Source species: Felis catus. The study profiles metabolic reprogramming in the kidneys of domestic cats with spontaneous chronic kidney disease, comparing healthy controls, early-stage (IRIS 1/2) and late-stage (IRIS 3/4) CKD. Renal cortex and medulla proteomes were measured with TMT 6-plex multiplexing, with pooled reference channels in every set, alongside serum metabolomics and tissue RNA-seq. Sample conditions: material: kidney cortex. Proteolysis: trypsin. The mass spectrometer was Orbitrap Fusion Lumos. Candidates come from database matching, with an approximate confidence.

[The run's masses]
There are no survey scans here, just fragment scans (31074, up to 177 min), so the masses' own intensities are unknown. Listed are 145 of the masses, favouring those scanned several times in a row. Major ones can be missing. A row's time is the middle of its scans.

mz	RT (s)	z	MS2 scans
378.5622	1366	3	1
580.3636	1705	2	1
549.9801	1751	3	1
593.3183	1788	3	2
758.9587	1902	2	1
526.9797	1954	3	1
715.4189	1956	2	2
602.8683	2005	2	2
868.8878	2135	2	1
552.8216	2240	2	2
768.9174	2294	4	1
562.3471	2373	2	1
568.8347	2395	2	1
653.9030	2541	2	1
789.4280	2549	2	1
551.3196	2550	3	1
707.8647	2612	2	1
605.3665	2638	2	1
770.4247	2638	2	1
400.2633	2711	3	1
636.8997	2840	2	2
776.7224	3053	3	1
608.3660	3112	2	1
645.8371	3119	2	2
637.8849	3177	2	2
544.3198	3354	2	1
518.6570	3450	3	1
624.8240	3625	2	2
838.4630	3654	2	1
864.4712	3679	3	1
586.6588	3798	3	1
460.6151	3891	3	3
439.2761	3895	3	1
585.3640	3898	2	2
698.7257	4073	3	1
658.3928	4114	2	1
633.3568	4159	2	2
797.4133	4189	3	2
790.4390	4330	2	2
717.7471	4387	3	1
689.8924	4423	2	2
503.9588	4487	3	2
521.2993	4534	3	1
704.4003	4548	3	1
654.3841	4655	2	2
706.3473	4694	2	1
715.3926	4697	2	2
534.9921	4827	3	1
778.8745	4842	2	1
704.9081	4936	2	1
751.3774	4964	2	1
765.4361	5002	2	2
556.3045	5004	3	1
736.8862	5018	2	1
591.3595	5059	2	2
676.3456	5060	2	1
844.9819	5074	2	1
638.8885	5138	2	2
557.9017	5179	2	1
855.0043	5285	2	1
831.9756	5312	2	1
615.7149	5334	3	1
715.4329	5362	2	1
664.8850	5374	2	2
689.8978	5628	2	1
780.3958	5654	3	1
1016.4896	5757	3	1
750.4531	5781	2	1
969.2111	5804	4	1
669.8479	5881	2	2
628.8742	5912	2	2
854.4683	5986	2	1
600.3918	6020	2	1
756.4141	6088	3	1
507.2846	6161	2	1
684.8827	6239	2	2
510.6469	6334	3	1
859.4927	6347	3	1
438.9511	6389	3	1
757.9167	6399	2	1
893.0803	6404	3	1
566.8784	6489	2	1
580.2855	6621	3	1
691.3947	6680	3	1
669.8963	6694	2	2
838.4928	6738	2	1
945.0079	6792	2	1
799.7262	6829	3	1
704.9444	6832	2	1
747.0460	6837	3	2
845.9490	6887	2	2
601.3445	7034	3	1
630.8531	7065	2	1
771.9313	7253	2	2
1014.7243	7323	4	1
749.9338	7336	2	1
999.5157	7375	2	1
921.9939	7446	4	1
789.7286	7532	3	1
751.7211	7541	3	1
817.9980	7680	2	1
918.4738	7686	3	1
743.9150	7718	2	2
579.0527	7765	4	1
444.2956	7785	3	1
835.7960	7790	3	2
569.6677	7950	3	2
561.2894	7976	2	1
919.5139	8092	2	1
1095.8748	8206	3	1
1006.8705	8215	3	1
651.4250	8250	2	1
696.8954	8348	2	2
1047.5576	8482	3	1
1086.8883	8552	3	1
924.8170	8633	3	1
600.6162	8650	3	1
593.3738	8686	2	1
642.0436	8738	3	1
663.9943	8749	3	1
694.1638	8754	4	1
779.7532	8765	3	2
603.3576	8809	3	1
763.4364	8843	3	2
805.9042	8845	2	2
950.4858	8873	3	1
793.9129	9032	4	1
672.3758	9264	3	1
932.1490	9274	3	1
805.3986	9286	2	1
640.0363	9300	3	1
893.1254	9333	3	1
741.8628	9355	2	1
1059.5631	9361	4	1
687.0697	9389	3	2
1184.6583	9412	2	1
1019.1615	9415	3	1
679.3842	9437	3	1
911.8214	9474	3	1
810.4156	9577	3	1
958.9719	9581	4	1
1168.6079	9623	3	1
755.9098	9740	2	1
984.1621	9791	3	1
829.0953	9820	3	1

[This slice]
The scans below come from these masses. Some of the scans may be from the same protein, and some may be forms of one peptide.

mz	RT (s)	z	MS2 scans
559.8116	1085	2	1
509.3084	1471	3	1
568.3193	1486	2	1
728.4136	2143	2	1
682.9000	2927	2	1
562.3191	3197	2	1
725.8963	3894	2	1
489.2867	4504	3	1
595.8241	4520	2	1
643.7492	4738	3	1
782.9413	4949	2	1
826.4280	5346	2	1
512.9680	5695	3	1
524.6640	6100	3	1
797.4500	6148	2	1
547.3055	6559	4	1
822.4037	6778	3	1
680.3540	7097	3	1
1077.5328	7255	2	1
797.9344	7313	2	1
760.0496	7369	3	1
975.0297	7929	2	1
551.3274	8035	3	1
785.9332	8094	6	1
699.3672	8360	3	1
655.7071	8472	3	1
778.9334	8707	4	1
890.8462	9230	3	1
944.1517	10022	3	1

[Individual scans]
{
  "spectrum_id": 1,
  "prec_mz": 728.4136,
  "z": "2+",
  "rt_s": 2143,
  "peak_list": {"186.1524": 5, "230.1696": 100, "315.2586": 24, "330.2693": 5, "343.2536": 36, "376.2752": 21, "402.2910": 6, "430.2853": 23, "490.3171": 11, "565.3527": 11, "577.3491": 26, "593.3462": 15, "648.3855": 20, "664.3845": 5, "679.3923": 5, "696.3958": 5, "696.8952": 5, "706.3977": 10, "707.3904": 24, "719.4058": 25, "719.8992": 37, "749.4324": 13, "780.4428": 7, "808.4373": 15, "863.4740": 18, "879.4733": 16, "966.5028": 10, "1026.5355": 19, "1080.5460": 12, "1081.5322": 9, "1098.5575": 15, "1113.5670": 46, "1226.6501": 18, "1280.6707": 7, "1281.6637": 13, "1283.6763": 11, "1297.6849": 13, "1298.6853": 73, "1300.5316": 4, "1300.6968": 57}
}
Possible identities:
1. [+229.1629]-LSYNTASNK[+229.1629], probability 0.99
From: Large ribosomal subunit protein eL34 (RPL34, A0ABI7XZ49)
Labelled peaks: {"376.2752": "y1", "490.3171": "y2", "577.3491": "y3", "648.3855": "y4", "749.4324": "y5", "863.4740": "y6", "1026.5355": "y7", "1113.5670": "y8", "343.2536": "b1", "430.2853": "b2", "593.3462": "b3", "707.3904": "b4", "808.4373": "b5", "879.4733": "b6", "966.5028": "b7", "1080.5460": "b8", "315.2586": "a1", "402.2910": "a2", "565.3527": "a3", "679.3923": "a4", "780.4428": "a5", "719.4058": "precursor-H2O^2", "719.8992": "precursor-NH3^2", "230.1696": "cleaved tag"}

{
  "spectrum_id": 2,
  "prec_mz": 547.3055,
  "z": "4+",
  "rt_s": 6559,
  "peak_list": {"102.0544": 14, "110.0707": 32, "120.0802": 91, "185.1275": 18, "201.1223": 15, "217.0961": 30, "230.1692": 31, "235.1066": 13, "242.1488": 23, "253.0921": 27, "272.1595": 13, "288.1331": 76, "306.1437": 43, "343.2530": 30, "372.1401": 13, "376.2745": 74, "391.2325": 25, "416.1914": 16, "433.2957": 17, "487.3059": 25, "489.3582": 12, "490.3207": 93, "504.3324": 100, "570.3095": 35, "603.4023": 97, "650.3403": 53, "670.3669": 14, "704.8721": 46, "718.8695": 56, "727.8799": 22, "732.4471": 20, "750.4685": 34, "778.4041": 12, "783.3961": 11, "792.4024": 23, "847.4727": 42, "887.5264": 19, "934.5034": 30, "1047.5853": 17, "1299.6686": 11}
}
Possible identities:
1. [+229.1629]-LFIEDSIHDHFVQK[+229.1629], probability 0.99
From: 10-formyltetrahydrofolate dehydrogenase (ALDH1L1, A0ABI7XFW3)
Labelled peaks: {"376.2745": "y1", "504.3324": "y2", "750.4685": "y4", "887.5264": "y5", "570.3095": "y7^2", "670.3669": "y9^2", "727.8799": "y10^2", "343.2530": "b1", "490.3207": "b2", "603.4023": "b3", "732.4471": "b4", "847.4727": "b5", "934.5034": "b6", "1047.5853": "b7", "1299.6686": "b9", "650.3403": "b9^2", "718.8695": "b10^2", "792.4024": "b11^2", "487.3059": "y2-NH3", "783.3961": "b11-H2O^2", "201.1223": "int(SI)", "253.0921": "int(HD)", "102.0544": "imm. E", "110.0707": "imm. H", "120.0802": "imm. F", "230.1692": "cleaved tag"}

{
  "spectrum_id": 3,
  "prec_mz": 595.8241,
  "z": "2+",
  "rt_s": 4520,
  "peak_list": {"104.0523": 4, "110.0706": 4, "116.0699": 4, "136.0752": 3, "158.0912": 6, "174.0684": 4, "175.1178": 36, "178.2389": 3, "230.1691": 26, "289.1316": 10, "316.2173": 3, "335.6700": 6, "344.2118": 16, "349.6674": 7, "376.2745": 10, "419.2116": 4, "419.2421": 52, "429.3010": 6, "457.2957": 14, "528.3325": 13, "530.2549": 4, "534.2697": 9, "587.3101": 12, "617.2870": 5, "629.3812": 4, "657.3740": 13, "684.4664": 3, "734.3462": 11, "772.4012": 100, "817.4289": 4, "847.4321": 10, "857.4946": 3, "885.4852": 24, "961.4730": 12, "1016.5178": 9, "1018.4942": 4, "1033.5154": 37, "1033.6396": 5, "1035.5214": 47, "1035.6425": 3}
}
Possible identities:
1. [+229.1629]-NLAEDIMR, probability 0.99
From: Vimentin (VIM, A0ABI7YXG4)
Labelled peaks: {"175.1178": "y1", "419.2421": "y3", "534.2697": "y4", "734.3462": "y6", "847.4321": "y7", "344.2118": "b1", "457.2957": "b2", "528.3325": "b3", "657.3740": "b4", "772.4012": "b5", "885.4852": "b6", "1016.5178": "b7", "158.0912": "y1-NH3", "289.1316": "y2-NH3", "316.2173": "a1", "429.3010": "a2", "629.3812": "a4", "857.4946": "a6", "587.3101": "precursor-NH3^2", "104.0523": "imm. M", "230.1691": "cleaved tag"}

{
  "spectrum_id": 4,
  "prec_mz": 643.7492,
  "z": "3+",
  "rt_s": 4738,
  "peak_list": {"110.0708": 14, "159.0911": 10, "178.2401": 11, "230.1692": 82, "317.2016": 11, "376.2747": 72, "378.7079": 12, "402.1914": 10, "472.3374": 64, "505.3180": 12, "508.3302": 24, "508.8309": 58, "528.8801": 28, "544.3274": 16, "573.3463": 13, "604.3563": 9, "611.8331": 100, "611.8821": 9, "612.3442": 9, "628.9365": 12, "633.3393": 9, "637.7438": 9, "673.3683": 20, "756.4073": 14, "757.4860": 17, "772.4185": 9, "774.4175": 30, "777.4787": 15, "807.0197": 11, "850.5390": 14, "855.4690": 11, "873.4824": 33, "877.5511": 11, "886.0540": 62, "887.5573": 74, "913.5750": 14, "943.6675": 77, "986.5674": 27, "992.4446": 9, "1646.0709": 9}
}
Possible identities:
1. [+229.1629]-SVQETVLPIK[+229.1629]K[+229.1629], probability 0.99
From: Methyl-CpG-binding protein 2 (MECP2, A0ABI7VSL7)
Labelled peaks: {"376.2747": "y1", "943.6675": "y4", "472.3374": "y4^2", "528.8801": "y5^2", "628.9365": "y7^2", "757.4860": "y9^2", "807.0197": "y10^2", "317.2016": "b1", "544.3274": "b3", "673.3683": "b4", "774.4175": "b5", "873.4824": "b6", "986.5674": "b7", "777.4787": "b10^2", "756.4073": "b5-H2O", "855.4690": "b6-H2O", "637.7438": "precursor-H2O^3", "230.1692": "cleaved tag"}

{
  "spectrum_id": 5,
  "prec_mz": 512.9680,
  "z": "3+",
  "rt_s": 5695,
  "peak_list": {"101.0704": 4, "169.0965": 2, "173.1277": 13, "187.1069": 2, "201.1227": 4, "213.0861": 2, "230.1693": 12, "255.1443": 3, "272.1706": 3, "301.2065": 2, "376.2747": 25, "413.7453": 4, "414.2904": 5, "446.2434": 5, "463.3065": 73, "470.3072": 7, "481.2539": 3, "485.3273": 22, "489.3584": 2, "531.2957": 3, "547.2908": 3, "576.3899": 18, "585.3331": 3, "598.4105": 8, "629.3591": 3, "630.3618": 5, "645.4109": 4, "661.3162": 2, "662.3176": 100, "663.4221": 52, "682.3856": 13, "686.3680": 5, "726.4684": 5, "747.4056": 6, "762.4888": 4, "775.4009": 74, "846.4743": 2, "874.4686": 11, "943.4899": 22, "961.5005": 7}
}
Possible identities:
1. [+229.1629]-TDTDLVSLSK[+229.1629], probability 0.99
From: Carbonyl reductase [NADPH] 2-like (A0ABI7Y459)
Labelled peaks: {"376.2747": "y1", "463.3065": "y2", "576.3899": "y3", "663.4221": "y4", "762.4888": "y5", "446.2434": "b2", "547.2908": "b3", "662.3176": "b4", "775.4009": "b5", "874.4686": "b6", "961.5005": "b7", "645.4109": "y4-H2O", "943.4899": "b7-H2O", "747.4056": "a5", "846.4743": "a6", "169.0965": "int(VS-H2O)", "173.1277": "int(SL-CO)", "187.1069": "int(VS)", "201.1227": "int(SL)", "230.1693": "cleaved tag"}

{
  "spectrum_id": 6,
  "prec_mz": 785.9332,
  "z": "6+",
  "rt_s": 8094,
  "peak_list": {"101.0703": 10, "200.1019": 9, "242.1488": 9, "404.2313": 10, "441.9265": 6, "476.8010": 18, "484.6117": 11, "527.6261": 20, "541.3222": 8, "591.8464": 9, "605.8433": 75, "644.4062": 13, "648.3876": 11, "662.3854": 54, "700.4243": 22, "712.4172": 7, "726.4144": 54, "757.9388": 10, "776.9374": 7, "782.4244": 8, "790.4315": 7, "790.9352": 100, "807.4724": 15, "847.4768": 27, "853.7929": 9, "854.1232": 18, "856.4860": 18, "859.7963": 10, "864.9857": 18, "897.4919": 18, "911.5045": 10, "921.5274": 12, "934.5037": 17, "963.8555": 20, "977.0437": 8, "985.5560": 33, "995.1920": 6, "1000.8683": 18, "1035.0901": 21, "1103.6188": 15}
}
Possible identities:
1. [+229.1629]-K[+229.1629]LHDEEIQELQAQIQDQHVQIDVDVSK[+229.1629]PDLTAALR, probability 0.99
From: Vimentin (VIM, A0ABI7YXG4)
Labelled peaks: {"644.4062": "y6", "856.4860": "y8", "700.4243": "y11^2", "757.9388": "y12^2", "807.4724": "y13^2", "864.9857": "y14^2", "921.5274": "y15^2", "985.5560": "y16^2", "1035.0901": "y17^2", "1103.6188": "y18^2", "859.7963": "y21^3", "897.4919": "y22^3", "963.8555": "y24^3", "476.8010": "b4^2", "541.3222": "b5^2", "605.8433": "b6^2", "404.2313": "b6^3", "662.3854": "b7^2", "441.9265": "b7^3", "726.4144": "b8^2", "484.6117": "b8^3", "790.9352": "b9^2", "527.6261": "b9^3", "847.4768": "b10^2", "911.5045": "b11^2", "977.0437": "y16-NH3^2", "782.4244": "b9-NH3^2", "200.1019": "int(QA)", "242.1488": "int(IQ)", "101.0703": "imm. Q"}

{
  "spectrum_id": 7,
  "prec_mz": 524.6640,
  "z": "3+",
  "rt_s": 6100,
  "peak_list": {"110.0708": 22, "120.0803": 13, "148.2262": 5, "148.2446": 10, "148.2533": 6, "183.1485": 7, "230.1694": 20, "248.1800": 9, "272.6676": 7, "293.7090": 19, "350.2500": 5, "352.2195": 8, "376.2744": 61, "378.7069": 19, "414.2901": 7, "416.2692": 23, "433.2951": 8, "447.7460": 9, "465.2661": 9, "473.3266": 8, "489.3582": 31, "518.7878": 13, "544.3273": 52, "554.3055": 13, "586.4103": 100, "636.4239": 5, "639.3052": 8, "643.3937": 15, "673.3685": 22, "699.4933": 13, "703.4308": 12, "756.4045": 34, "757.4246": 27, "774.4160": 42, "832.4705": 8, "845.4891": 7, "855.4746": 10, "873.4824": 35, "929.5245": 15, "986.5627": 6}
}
Relative to scan 4, the neutral mass is about 357.26 Da lighter. Shared peaks include that scan's b3, b4, b5, b6, b7 and y1. Moved by the same mass, divided by the ion's charge: scan 4's y4 to 586.4103 (y3 here), y4^2 to 293.7090 (y3^2 here), y5^2 to 350.2500 (y4^2 here).
Possible identities:
1. [+229.1629]-SVQETVLPIK[+229.1629], probability 0.99
From: Methyl-CpG-binding protein 2 (MECP2, A0ABI7VSL7)
Labelled peaks: {"376.2744": "y1", "489.3582": "y2", "586.4103": "y3", "293.7090": "y3^2", "699.4933": "y4", "350.2500": "y4^2", "416.2692": "b2", "544.3273": "b3", "673.3685": "b4", "774.4160": "b5", "873.4824": "b6", "986.5627": "b7", "756.4045": "b5-H2O", "855.4746": "b6-H2O", "845.4891": "a6", "230.1694": "cleaved tag"}

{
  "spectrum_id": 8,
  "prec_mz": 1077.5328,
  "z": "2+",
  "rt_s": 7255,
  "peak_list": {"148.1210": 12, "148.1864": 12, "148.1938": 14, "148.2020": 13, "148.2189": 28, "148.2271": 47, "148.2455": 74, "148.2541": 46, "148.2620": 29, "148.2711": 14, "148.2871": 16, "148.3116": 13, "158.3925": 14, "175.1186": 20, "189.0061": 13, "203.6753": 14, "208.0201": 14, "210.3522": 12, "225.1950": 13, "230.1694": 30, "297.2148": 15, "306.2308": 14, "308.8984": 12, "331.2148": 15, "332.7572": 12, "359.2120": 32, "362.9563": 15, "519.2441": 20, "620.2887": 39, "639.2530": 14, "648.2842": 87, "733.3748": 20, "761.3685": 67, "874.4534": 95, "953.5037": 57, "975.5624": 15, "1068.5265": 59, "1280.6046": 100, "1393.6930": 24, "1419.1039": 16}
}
Possible identities:
1. [+229.1629]-EC[+57.0215]EILPDDTVSTLYNR, probability 0.99
From: 10-formyltetrahydrofolate dehydrogenase (ALDH1L1, A0ABI7XFW3)
Labelled peaks: {"175.1186": "y1", "953.5037": "y8", "1068.5265": "y9", "1280.6046": "y11", "1393.6930": "y12", "359.2120": "b1", "519.2441": "b2", "648.2842": "b3", "761.3685": "b4", "874.4534": "b5", "331.2148": "a1", "620.2887": "a3", "733.3748": "a4", "230.1694": "cleaved tag"}

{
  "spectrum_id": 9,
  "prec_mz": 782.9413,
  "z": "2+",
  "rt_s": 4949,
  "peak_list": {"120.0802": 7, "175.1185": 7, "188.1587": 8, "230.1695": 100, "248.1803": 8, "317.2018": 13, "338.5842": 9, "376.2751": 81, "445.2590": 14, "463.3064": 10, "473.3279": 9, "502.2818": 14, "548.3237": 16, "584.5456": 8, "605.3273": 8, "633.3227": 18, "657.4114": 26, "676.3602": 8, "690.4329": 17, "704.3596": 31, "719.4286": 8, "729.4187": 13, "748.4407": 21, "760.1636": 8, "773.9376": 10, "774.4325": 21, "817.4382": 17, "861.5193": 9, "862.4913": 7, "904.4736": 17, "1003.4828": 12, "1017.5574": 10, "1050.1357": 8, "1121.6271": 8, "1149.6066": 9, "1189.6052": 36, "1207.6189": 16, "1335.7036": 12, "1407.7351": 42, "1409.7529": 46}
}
Possible identities:
1. [+229.1629]-SQGMALSLGDK[+229.1629], probability 0.99
From: Coatomer subunit beta (COPB1, A0ABI7YM31)
Labelled peaks: {"376.2751": "y1", "548.3237": "y3", "748.4407": "y5", "861.5193": "y6", "317.2018": "b1", "445.2590": "b2", "502.2818": "b3", "633.3227": "b4", "704.3596": "b5", "817.4382": "b6", "904.4736": "b7", "1017.5574": "b8", "1189.6052": "b10", "605.3273": "a4", "676.3602": "a5", "773.9376": "precursor-H2O^2", "774.4325": "precursor-NH3^2", "230.1695": "cleaved tag"}

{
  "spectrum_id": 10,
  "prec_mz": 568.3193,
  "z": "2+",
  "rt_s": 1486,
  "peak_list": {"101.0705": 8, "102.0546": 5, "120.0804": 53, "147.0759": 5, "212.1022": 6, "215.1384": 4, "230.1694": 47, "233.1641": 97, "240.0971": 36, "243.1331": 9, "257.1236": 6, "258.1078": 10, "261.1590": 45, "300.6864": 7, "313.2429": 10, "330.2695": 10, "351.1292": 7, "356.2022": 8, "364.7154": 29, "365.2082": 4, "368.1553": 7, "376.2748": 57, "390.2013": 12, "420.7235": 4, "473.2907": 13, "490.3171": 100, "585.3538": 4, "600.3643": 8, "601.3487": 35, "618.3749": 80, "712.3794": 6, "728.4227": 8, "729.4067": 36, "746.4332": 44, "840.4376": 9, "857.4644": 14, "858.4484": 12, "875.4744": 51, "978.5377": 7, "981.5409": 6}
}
Possible identities:
1. FLEQQNK[+229.1629], probability 0.99
From: Vimentin (VIM, A0ABI7YXG4)
Labelled peaks: {"376.2748": "y1", "490.3171": "y2", "618.3749": "y3", "746.4332": "y4", "875.4744": "y5", "261.1590": "b2", "390.2013": "b3", "473.2907": "y2-NH3", "600.3643": "y3-H2O", "601.3487": "y3-NH3", "728.4227": "y4-H2O", "729.4067": "y4-NH3", "365.2082": "y4-NH3^2", "857.4644": "y5-H2O", "858.4484": "y5-NH3", "233.1641": "a2", "215.1384": "int(LE-CO)", "240.0971": "int(EQ-H2O)", "243.1331": "int(LE)", "257.1236": "int(QQ)", "258.1078": "int(EQ)", "101.0705": "imm. Q", "102.0546": "imm. E", "120.0804": "imm. F", "230.1694": "cleaved tag"}

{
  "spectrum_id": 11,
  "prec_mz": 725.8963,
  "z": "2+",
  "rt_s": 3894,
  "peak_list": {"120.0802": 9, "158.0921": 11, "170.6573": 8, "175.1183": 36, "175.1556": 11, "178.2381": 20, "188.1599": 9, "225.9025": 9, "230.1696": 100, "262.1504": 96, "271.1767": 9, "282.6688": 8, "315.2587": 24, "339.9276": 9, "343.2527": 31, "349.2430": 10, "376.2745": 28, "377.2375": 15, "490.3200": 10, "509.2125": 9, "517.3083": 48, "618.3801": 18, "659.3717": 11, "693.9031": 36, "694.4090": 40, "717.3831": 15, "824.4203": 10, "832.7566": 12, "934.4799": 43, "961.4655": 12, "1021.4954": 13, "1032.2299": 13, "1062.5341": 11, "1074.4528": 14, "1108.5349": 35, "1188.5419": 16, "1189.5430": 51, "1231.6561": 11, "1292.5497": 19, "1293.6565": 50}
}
Possible identities:
1. [+229.1629]-LFQSNDQTLR, probability 0.99
From: Coatomer subunit gamma (COPG2, A0ABI7WRT2)
Labelled peaks: {"175.1183": "y1", "517.3083": "y4", "961.4655": "y8", "1108.5349": "y9", "343.2527": "b1", "490.3200": "b2", "618.3801": "b3", "934.4799": "b6", "1062.5341": "b7", "158.0921": "y1-NH3", "271.1767": "y2-NH3", "315.2587": "a1", "717.3831": "precursor-NH3^2", "120.0802": "imm. F", "230.1696": "cleaved tag"}

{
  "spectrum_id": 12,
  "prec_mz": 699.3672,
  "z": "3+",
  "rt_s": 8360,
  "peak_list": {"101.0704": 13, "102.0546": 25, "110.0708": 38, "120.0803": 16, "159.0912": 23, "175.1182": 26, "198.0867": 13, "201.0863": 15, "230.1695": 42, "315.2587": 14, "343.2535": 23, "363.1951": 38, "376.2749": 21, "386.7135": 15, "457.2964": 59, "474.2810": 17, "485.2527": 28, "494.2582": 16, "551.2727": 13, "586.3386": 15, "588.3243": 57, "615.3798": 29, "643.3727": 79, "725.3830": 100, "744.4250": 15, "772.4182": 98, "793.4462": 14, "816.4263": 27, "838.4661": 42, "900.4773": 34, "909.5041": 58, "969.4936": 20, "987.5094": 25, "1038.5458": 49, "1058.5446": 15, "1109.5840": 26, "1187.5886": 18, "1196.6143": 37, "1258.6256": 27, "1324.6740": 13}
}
Possible identities:
1. [+229.1629]-INWEQSAEAIHNWIR, probability 0.99
From: 10-formyltetrahydrofolate dehydrogenase (ALDH1L1, A0ABI7XFW3)
Labelled peaks: {"175.1182": "y1", "474.2810": "y3", "588.3243": "y4", "725.3830": "y5", "363.1951": "y5^2", "838.4661": "y6", "909.5041": "y7", "1038.5458": "y8", "1109.5840": "y9", "1196.6143": "y10", "1324.6740": "y11", "343.2535": "b1", "457.2964": "b2", "643.3727": "b3", "772.4182": "b4", "900.4773": "b5", "987.5094": "b6", "1058.5446": "b7", "1187.5886": "b8", "1258.6256": "b9", "969.4936": "b6-H2O", "315.2587": "a1", "615.3798": "a3", "744.4250": "a4", "201.0863": "int(AE)", "551.2727": "int(IHNW)", "101.0704": "imm. Q", "102.0546": "imm. E", "110.0708": "imm. H", "159.0912": "imm. W", "230.1695": "cleaved tag"}

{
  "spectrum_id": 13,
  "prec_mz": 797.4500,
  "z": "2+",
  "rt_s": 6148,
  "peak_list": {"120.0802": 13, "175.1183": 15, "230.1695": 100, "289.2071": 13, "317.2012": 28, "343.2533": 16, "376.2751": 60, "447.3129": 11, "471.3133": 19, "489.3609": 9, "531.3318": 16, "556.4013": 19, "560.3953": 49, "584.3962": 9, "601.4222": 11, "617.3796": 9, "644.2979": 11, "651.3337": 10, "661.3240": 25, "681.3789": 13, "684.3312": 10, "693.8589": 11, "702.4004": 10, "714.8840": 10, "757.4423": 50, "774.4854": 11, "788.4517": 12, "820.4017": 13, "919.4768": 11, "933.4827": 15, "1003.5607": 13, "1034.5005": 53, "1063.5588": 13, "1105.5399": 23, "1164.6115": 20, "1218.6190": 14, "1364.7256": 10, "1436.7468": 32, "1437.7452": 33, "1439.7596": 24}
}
Possible identities:
1. [+229.1629]-SLTC[+57.0215]EVDALK[+229.1629], probability 0.99
From: Vimentin (VIM, A0ABI7YXG4)
Labelled peaks: {"376.2751": "y1", "489.3609": "y2", "560.3953": "y3", "774.4854": "y5", "1063.5588": "y7", "1164.6115": "y8", "317.2012": "b1", "531.3318": "b3", "820.4017": "b5", "919.4768": "b6", "1034.5005": "b7", "1105.5399": "b8", "1218.6190": "b9", "289.2071": "a1", "230.1695": "cleaved tag"}

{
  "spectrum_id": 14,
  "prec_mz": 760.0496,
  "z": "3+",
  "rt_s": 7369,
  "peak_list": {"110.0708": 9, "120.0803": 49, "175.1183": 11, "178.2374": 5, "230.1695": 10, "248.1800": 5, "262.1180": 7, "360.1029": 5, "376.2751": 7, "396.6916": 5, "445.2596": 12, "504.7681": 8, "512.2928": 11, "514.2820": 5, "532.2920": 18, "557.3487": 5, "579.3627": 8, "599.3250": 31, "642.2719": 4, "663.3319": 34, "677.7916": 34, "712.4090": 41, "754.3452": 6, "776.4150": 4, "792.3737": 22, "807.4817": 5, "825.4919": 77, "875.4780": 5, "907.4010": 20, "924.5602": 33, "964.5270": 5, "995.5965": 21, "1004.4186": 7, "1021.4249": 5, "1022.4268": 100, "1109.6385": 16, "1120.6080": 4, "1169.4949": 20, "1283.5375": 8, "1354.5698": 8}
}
Possible identities:
1. [+229.1629]-SQSMEDDFNAVLLSHTVR, probability 0.99
From: Secreted phosphoprotein 1 (SPP1, A0ABI7YLQ3)
Labelled peaks: {"175.1183": "y1", "512.2928": "y4", "599.3250": "y5", "712.4090": "y6", "825.4919": "y7", "924.5602": "y8", "995.5965": "y9", "1109.6385": "y10", "445.2596": "b2", "532.2920": "b3", "663.3319": "b4", "792.3737": "b5", "907.4010": "b6", "1022.4268": "b7", "1169.4949": "b8", "1283.5375": "b9", "1354.5698": "b10", "807.4817": "y7-H2O", "514.2820": "b3-H2O", "1004.4186": "b7-H2O", "262.1180": "int(FN)", "360.1029": "int(EDD)", "110.0708": "imm. H", "120.0803": "imm. F", "230.1695": "cleaved tag"}

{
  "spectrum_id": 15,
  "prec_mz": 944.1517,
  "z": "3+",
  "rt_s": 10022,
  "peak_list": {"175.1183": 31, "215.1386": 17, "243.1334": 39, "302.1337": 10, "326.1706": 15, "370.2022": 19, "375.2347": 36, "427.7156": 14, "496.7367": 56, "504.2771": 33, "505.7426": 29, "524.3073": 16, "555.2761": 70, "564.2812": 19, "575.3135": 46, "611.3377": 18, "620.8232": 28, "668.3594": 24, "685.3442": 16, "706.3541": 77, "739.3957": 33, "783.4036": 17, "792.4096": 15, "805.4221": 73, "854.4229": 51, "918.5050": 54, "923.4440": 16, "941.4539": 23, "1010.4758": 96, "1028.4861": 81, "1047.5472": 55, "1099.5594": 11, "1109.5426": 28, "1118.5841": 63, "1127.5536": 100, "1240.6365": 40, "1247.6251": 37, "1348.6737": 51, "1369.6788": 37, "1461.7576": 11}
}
Possible identities:
1. [+229.1629]-FFSGADSSVLELTEAELVMAETVR, probability 0.99
From: 10-formyltetrahydrofolate dehydrogenase (ALDH1L1, A0ABI7XFW3)
Labelled peaks: {"175.1183": "y1", "375.2347": "y3", "504.2771": "y4", "575.3135": "y5", "706.3541": "y6", "805.4221": "y7", "918.5050": "y8", "1047.5472": "y9", "1118.5841": "y10", "1247.6251": "y11", "1348.6737": "y12", "1461.7576": "y13", "524.3073": "b2", "611.3377": "b3", "668.3594": "b4", "739.3957": "b5", "854.4229": "b6", "941.4539": "b7", "1028.4861": "b8", "1127.5536": "b9", "1240.6365": "b10", "1369.6788": "b11", "923.4440": "b7-H2O", "1010.4758": "b8-H2O", "1109.5426": "b9-H2O", "1099.5594": "a9", "215.1386": "int(LT)", "243.1334": "int(LE)", "302.1337": "int(TEA)"}

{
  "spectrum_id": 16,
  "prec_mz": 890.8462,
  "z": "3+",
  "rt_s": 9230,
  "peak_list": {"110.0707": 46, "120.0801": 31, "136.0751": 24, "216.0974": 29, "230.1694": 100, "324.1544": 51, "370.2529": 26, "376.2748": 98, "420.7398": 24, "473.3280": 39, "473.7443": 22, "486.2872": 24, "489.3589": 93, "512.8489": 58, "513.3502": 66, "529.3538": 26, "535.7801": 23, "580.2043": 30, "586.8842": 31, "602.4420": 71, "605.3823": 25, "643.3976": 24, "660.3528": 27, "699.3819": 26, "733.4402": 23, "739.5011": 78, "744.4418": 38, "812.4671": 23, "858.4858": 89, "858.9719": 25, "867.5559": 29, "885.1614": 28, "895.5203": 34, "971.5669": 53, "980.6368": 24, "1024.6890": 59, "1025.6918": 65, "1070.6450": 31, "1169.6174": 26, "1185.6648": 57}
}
Possible identities:
1. [+229.1629]-VTVNTNIVDLNDYLQHILK[+229.1629], probability 0.99
From: Coatomer subunit beta (COPB1, A0ABI7YM31)
Labelled peaks: {"376.2748": "y1", "489.3589": "y2", "602.4420": "y3", "739.5011": "y4", "370.2529": "y4^2", "867.5559": "y5", "980.6368": "y6", "529.3538": "b3", "643.3976": "b4", "744.4418": "b5", "858.4858": "b6", "971.5669": "b7", "1070.6450": "b8", "1185.6648": "b9", "885.1614": "precursor-NH3^3", "216.0974": "int(NT)", "110.0707": "imm. H", "136.0751": "imm. Y", "230.1694": "cleaved tag"}

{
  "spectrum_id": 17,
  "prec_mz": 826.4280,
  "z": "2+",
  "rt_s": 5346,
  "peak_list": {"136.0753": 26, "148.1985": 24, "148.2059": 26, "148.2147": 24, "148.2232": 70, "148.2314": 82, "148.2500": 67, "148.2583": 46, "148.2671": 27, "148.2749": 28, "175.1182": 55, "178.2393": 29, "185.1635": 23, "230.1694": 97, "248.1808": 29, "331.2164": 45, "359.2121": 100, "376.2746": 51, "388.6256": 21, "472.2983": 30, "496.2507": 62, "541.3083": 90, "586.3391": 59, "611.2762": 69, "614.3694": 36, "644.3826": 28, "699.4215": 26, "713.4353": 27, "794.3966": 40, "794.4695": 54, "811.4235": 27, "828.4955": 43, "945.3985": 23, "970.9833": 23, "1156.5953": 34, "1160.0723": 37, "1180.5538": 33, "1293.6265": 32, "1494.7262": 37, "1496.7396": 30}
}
Possible identities:
1. [+229.1629]-ELNIQVDDSYAR, probability 0.99
From: Phosphoinositide phospholipase C (PLCD1, A0ABI7WPV0)
Labelled peaks: {"175.1182": "y1", "496.2507": "y4", "611.2762": "y5", "1180.5538": "y10", "1293.6265": "y11", "359.2121": "b1", "472.2983": "b2", "586.3391": "b3", "699.4215": "b4", "1156.5953": "b8", "331.2164": "a1", "136.0753": "imm. Y", "230.1694": "cleaved tag"}

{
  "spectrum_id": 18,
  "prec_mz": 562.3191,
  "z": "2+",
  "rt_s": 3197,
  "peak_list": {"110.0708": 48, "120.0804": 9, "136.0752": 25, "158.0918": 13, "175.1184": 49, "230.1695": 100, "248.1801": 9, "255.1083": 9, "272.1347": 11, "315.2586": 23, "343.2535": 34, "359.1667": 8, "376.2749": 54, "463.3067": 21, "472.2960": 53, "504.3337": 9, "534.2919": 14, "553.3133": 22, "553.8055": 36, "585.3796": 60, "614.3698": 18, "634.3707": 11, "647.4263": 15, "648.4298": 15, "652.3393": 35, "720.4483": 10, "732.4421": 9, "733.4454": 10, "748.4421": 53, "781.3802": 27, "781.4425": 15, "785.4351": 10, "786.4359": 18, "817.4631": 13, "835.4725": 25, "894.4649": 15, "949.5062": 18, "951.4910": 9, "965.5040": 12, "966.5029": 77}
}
Possible identities:
1. [+229.1629]-LELYSNR, probability 0.99
From: Transmembrane 9 superfamily member (TM9SF4, A0ABI7ZKG9)
Labelled peaks: {"175.1184": "y1", "652.3393": "y5", "781.3802": "y6", "343.2535": "b1", "472.2960": "b2", "585.3796": "b3", "748.4421": "b4", "835.4725": "b5", "158.0918": "y1-NH3", "272.1347": "y2-NH3", "359.1667": "y3-NH3", "817.4631": "b5-H2O", "315.2586": "a1", "720.4483": "a4", "553.3133": "precursor-H2O^2", "553.8055": "precursor-NH3^2", "136.0752": "imm. Y", "230.1695": "cleaved tag"}

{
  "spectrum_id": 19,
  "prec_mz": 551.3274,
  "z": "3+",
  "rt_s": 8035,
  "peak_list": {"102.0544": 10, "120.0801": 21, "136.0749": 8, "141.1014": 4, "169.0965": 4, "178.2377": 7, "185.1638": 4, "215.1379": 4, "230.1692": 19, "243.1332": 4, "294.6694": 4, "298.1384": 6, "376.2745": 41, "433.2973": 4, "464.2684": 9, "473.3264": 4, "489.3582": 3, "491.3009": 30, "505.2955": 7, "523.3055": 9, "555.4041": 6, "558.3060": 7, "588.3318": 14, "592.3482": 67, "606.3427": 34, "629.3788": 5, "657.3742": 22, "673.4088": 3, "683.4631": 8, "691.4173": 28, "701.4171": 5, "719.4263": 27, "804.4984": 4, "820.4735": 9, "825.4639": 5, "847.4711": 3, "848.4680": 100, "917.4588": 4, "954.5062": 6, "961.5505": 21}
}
Possible identities:
1. [+229.1629]-FGATLEIVTDK[+229.1629], probability 0.99
From: Eukaryotic peptide chain release factor subunit 1 (ETF1, A0ABI7ZB58)
Labelled peaks: {"376.2745": "y1", "491.3009": "y2", "592.3482": "y3", "691.4173": "y4", "804.4984": "y5", "505.2955": "b3", "606.3427": "b4", "719.4263": "b5", "848.4680": "b6", "961.5505": "b7", "673.4088": "y4-H2O", "588.3318": "b4-H2O", "701.4171": "b5-H2O", "820.4735": "a6", "215.1379": "int(TL)", "243.1332": "int(LE)", "102.0544": "imm. E", "120.0801": "imm. F", "230.1692": "cleaved tag"}

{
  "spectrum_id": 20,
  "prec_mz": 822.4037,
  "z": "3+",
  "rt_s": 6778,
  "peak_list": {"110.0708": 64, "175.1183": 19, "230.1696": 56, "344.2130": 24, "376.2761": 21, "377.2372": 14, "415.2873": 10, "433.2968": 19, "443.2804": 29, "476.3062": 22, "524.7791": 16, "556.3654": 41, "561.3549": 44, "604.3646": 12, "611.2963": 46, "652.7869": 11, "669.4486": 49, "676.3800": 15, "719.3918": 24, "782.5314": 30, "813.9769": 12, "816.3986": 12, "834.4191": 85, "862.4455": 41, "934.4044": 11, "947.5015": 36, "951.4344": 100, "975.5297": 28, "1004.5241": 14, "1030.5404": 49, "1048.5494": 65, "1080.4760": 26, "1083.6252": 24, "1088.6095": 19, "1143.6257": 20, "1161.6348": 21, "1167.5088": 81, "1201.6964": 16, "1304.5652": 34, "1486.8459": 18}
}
Possible identities:
1. [+229.1629]-FVQDDLTIHSEPQDYC[+57.0215]LR, probability 0.99
From: Cytochrome P450 family 7 subfamily B member 1 (CYP7B1, A0ABI7WC36)
Labelled peaks: {"175.1183": "y1", "611.2963": "y4", "951.4344": "y7", "1080.4760": "y8", "1167.5088": "y9", "1304.5652": "y10", "652.7869": "y10^2", "816.3986": "y13^2", "377.2372": "b1", "476.3062": "b2", "604.3646": "b3", "719.3918": "b4", "834.4191": "b5", "947.5015": "b6", "1048.5494": "b7", "1161.6348": "b8", "934.4044": "y7-NH3", "1030.5404": "b7-H2O", "1143.6257": "b8-H2O", "110.0708": "imm. H", "230.1696": "cleaved tag"}

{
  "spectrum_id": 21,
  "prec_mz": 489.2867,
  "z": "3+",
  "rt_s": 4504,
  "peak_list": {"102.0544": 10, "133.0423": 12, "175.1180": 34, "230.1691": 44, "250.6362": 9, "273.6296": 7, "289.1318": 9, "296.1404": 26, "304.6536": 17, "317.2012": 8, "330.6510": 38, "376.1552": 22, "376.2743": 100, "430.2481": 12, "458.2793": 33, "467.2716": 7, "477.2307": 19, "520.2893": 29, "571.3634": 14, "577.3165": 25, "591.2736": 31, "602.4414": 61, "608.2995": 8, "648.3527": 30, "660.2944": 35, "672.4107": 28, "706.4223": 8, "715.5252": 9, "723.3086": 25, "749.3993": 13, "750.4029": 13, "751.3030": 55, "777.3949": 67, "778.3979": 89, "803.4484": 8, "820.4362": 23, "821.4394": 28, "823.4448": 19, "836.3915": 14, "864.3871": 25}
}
Possible identities: not identified

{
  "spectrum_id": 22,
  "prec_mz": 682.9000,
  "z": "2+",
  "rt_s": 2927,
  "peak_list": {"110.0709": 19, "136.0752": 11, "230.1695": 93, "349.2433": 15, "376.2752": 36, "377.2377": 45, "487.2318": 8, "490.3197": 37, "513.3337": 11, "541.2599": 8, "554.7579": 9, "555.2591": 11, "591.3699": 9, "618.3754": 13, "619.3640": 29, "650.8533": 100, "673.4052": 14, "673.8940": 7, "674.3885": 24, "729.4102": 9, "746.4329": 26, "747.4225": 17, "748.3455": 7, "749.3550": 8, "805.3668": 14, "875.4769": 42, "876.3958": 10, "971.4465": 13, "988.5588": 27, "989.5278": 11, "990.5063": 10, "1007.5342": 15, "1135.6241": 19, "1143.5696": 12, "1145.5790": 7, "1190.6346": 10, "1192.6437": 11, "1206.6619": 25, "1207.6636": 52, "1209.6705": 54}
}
Against scan 10, this peptide measures about 229.16 Da heavier. The peaks in common include that scan's y1, y3 and y4. Shifted by that mass: that scan's b2 to 490.3197, b3 to 619.3640.
Possible identities:
1. [+229.1629]-FLEQQNK[+229.1629], probability 0.99
From: Vimentin (VIM, A0ABI7YXG4)
Labelled peaks: {"376.2752": "y1", "618.3754": "y3", "746.4329": "y4", "988.5588": "y6", "377.2377": "b1", "490.3197": "b2", "619.3640": "b3", "747.4225": "b4", "875.4769": "b5", "989.5278": "b6", "729.4102": "b4-H2O", "349.2433": "a1", "591.3699": "a3", "673.8940": "precursor-H2O^2", "674.3885": "precursor-NH3^2", "230.1695": "cleaved tag"}

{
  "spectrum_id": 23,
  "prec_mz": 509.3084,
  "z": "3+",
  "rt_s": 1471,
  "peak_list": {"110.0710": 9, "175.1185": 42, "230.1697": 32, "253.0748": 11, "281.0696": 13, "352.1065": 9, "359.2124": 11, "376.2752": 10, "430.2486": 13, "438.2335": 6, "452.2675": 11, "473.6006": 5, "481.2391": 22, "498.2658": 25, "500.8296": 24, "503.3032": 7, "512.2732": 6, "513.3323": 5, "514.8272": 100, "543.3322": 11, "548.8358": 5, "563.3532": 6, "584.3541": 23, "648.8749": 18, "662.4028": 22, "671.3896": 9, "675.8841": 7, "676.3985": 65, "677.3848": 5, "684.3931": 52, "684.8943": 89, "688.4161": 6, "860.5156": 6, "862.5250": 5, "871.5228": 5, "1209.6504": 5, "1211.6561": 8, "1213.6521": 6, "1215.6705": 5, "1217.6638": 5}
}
Possible identities:
1. [+229.1629]-EAIQK[+229.1629]PPER, probability 0.99
From: IgA constant region (A0A291NGR8)
Labelled peaks: {"175.1185": "y1", "498.2658": "y4", "548.8358": "y7^2", "584.3541": "y8^2", "359.2124": "b1", "430.2486": "b2", "543.3322": "b3", "671.3896": "b4", "514.8272": "b5^2", "563.3532": "b6^2", "676.3985": "b8^2", "481.2391": "y4-NH3", "503.3032": "precursor-H2O^3", "230.1697": "cleaved tag"}

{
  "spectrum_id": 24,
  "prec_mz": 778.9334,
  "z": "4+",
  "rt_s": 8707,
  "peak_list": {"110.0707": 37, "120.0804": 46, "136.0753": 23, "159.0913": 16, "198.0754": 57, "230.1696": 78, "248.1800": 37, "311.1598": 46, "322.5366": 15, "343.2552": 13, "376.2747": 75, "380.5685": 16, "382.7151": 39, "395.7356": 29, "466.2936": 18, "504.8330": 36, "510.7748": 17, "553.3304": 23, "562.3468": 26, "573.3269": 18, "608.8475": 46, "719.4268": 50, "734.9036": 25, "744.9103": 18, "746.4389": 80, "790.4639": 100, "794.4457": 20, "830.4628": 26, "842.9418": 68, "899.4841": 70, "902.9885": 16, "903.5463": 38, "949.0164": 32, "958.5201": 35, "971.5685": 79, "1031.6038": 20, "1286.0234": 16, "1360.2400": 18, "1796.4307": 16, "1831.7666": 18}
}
Possible identities:
1. [+229.1629]-QTFLALQNAVLSEETDDFK[+229.1629]QK[+229.1629], probability 0.99
From: Secreted phosphoprotein 1 (SPP1, A0ABI7YLQ3)
Labelled peaks: {"376.2747": "y1", "504.8330": "y4^2", "562.3468": "y5^2", "734.9036": "y8^2", "842.9418": "y10^2", "899.4841": "y11^2", "949.0164": "y12^2", "719.4268": "b4", "790.4639": "b5", "903.5463": "b6", "1031.6038": "b7", "120.0804": "imm. F", "230.1696": "cleaved tag"}

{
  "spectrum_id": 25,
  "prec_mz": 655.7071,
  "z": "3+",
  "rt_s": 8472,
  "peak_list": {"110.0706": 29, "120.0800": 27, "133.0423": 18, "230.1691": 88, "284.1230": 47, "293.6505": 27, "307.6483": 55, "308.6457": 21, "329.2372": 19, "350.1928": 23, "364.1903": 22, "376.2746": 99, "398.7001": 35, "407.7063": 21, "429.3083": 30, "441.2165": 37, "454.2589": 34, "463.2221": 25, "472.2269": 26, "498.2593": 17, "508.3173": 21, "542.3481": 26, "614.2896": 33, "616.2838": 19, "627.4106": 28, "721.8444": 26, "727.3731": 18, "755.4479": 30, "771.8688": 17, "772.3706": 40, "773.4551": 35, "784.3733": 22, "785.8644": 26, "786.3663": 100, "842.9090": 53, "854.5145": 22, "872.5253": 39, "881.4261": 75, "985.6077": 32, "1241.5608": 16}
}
Possible identities:
1. [+229.1629]-TLELSVLVPPAPPSC[+57.0215]R, probability 0.90
From: Ig-like domain-containing protein (ESAM, A0ABI7Z926)
Labelled peaks: {"616.2838": "y5", "308.6457": "y5^2", "784.3733": "y7", "881.4261": "y8", "441.2165": "y8^2", "773.4551": "b5", "872.5253": "b6", "985.6077": "b7", "755.4479": "b5-H2O", "854.5145": "b6-H2O", "133.0423": "imm. C(cam)", "230.1691": "cleaved tag"}

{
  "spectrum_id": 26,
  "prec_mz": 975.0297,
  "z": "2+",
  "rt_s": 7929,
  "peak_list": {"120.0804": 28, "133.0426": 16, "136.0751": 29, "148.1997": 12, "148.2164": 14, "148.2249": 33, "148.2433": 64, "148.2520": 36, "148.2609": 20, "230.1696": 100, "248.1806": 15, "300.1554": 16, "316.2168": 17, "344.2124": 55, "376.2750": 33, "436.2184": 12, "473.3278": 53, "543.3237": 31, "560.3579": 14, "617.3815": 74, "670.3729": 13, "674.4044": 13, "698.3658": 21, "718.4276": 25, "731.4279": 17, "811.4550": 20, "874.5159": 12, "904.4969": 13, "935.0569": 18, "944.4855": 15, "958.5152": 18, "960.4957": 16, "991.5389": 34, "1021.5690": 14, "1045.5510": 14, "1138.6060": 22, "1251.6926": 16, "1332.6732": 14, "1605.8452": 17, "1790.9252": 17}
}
Possible identities:
1. [+229.1629]-NPEGALFSWTPSGK[+229.1629], probability 0.99
From: IgA constant region (A0A291NGR8)
Labelled peaks: {"376.2750": "y1", "617.3815": "y4", "718.4276": "y5", "991.5389": "y7", "1138.6060": "y8", "1251.6926": "y9", "1605.8452": "y13", "344.2124": "b1", "698.3658": "b5", "811.4550": "b6", "958.5152": "b7", "1045.5510": "b8", "1332.6732": "b10", "316.2168": "a1", "670.3729": "a5", "120.0804": "imm. F", "230.1696": "cleaved tag"}

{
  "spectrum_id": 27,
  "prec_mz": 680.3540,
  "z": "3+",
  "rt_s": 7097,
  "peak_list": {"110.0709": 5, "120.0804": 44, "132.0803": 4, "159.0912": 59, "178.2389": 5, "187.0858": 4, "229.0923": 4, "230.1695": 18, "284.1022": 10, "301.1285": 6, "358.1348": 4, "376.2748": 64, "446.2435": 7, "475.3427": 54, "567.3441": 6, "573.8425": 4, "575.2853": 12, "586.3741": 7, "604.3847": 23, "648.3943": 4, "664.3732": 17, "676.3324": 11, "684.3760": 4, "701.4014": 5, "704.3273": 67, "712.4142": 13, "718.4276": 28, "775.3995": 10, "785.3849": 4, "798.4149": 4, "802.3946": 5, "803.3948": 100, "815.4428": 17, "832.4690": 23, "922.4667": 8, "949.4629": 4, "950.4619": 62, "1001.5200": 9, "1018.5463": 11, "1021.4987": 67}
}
Possible identities:
1. [+229.1629]-SEEEVFAWNNEVK[+229.1629], probability 0.99
From: aldehyde dehydrogenase (NAD(+)) (ALDH7A1, A0ABI7ZXA3)
Labelled peaks: {"376.2748": "y1", "475.3427": "y2", "604.3847": "y3", "718.4276": "y4", "832.4690": "y5", "1018.5463": "y6", "446.2435": "b2", "575.2853": "b3", "704.3273": "b4", "803.3948": "b5", "950.4619": "b6", "1021.4987": "b7", "586.3741": "y3-H2O", "701.4014": "y4-NH3", "815.4428": "y5-NH3", "1001.5200": "y6-NH3", "785.3849": "b5-H2O", "676.3324": "a4", "775.3995": "a5", "922.4667": "a6", "229.0923": "int(NN)", "301.1285": "int(WN)", "358.1348": "int(NNE)", "120.0804": "imm. F", "159.0912": "imm. W", "230.1695": "cleaved tag"}

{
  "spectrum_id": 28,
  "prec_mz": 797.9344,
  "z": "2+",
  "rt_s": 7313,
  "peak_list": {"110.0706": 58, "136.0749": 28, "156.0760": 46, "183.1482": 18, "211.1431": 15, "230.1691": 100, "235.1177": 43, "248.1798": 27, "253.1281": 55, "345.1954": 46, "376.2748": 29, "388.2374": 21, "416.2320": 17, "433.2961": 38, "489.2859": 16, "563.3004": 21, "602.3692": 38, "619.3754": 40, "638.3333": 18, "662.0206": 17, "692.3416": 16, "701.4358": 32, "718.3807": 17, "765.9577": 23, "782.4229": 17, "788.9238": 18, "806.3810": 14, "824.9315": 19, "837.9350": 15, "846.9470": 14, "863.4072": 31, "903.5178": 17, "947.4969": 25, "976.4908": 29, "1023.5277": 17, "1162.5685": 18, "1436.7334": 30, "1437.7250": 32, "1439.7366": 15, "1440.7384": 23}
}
Possible identities:
1. [+229.1629]-DAFENGLWGK[+229.1629], probability 0.99
From: 10-formyltetrahydrofolate dehydrogenase (ALDH1L1, A0ABI7XFW3)
Labelled peaks: {"376.2748": "y1", "433.2961": "y2", "619.3754": "y3", "903.5178": "y6", "345.1954": "b1", "416.2320": "b2", "563.3004": "b3", "692.3416": "b4", "806.3810": "b5", "863.4072": "b6", "976.4908": "b7", "1162.5685": "b8", "388.2374": "a2", "788.9238": "precursor-H2O^2", "230.1691": "cleaved tag"}

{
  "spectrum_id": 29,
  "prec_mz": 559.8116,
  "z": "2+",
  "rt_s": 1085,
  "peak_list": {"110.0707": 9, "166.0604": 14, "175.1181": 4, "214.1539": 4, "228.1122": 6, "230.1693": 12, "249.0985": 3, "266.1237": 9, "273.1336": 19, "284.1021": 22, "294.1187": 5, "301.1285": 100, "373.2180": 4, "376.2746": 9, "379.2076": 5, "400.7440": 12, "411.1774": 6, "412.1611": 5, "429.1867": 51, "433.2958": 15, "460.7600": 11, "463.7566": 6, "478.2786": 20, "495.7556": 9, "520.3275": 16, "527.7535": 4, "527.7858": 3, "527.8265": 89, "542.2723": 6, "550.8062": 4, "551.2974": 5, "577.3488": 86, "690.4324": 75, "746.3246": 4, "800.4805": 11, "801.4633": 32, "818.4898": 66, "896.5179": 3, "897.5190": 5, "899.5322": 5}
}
Possible identities:
1. YHQIGSGK[+229.1629], probability 0.99
From: RRM domain-containing protein (HNRNPDL, A0ABI7Z3V7)
Labelled peaks: {"376.2746": "y1", "433.2958": "y2", "520.3275": "y3", "577.3488": "y4", "690.4324": "y5", "818.4898": "y6", "478.2786": "y7^2", "301.1285": "b2", "429.1867": "b3", "542.2723": "b4", "800.4805": "y6-H2O", "801.4633": "y6-NH3", "400.7440": "y6-H2O^2", "411.1774": "b3-H2O", "412.1611": "b3-NH3", "273.1336": "a2", "550.8062": "precursor-H2O^2", "551.2974": "precursor-NH3^2", "266.1237": "int(HQ)", "379.2076": "int(HQI)", "110.0707": "imm. H", "230.1693": "cleaved tag"}

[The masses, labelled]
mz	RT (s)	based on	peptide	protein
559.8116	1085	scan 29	YHQIGSGK[+229.1629]	HNRNPDL
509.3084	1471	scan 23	[+229.1629]-EAIQK[+229.1629]PPER	IgA constant region (A0A291NGR8)
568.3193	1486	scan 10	FLEQQNK[+229.1629]	VIM
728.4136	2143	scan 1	[+229.1629]-LSYNTASNK[+229.1629]	RPL34
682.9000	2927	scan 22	[+229.1629]-FLEQQNK[+229.1629]	VIM
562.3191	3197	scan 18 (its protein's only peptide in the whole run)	[+229.1629]-LELYSNR	TM9SF4 (rests on one peptide)
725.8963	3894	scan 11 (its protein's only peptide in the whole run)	[+229.1629]-LFQSNDQTLR	COPG2 (rests on one peptide)
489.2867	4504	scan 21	unknown	-
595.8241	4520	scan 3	[+229.1629]-NLAEDIMR	VIM
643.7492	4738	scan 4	[+229.1629]-SVQETVLPIK[+229.1629]K[+229.1629]	MECP2
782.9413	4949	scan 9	[+229.1629]-SQGMALSLGDK[+229.1629]	COPB1
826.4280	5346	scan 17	[+229.1629]-ELNIQVDDSYAR	PLCD1
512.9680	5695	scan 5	[+229.1629]-TDTDLVSLSK[+229.1629]	Carbonyl reductase [NADPH] 2-like (A0ABI7Y459)
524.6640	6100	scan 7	[+229.1629]-SVQETVLPIK[+229.1629]	MECP2
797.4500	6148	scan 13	[+229.1629]-SLTC[+57.0215]EVDALK[+229.1629]	VIM
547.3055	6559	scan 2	[+229.1629]-LFIEDSIHDHFVQK[+229.1629]	ALDH1L1
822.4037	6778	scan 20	[+229.1629]-FVQDDLTIHSEPQDYC[+57.0215]LR	CYP7B1
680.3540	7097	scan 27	[+229.1629]-SEEEVFAWNNEVK[+229.1629]	ALDH7A1
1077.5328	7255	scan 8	[+229.1629]-EC[+57.0215]EILPDDTVSTLYNR	ALDH1L1
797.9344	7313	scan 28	[+229.1629]-DAFENGLWGK[+229.1629]	ALDH1L1
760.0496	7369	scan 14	[+229.1629]-SQSMEDDFNAVLLSHTVR	SPP1
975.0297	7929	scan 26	[+229.1629]-NPEGALFSWTPSGK[+229.1629]	IgA constant region (A0A291NGR8)
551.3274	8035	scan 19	[+229.1629]-FGATLEIVTDK[+229.1629]	ETF1
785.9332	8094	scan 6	[+229.1629]-K[+229.1629]LHDEEIQELQAQIQDQHVQIDVDVSK[+229.1629]PDLTAALR	VIM
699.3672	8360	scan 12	[+229.1629]-INWEQSAEAIHNWIR	ALDH1L1
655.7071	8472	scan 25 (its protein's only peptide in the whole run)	[+229.1629]-TLELSVLVPPAPPSC[+57.0215]R	ESAM (rests on one peptide)
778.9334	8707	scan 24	[+229.1629]-QTFLALQNAVLSEETDDFK[+229.1629]QK[+229.1629]	SPP1
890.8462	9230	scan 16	[+229.1629]-VTVNTNIVDLNDYLQHILK[+229.1629]	COPB1
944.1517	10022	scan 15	[+229.1629]-FFSGADSSVLELTEAELVMAETVR	ALDH1L1

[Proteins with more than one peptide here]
- Scans 2, 8, 12, 15 and 28: 5 peptides of 10-formyltetrahydrofolate dehydrogenase (ALDH1L1, A0ABI7XFW3). These scans cover residues 151-166, 211-225, 305-328, 470-479 and 713-726 of its 902 residues.
- Scans 3, 6, 10, 13 and 22: 4 peptides of Vimentin (VIM, A0ABI7YXG4). These scans cover residues 123-129, 177-184, 236-270 and 325-334 of its 466 residues.
- Scans 4 and 7: 2 peptides of Methyl-CpG-binding protein 2 (MECP2, A0ABI7VSL7). These scans cover residues 307-317 of its 497 residues.
- Scans 9 and 16: 2 peptides of Coatomer subunit beta (COPB1, A0ABI7YM31). These scans cover residues 853-871 and 933-943 of its 953 residues.
- Scans 14 and 24: 2 peptides of Secreted phosphoprotein 1 (SPP1, A0ABI7YLQ3). These scans cover residues 52-72 and 180-197 of its 299 residues.
- Scans 23 and 26: 2 peptides of IgA constant region (A0A291NGR8). These scans cover residues 185-198 and 200-208 of its 385 residues.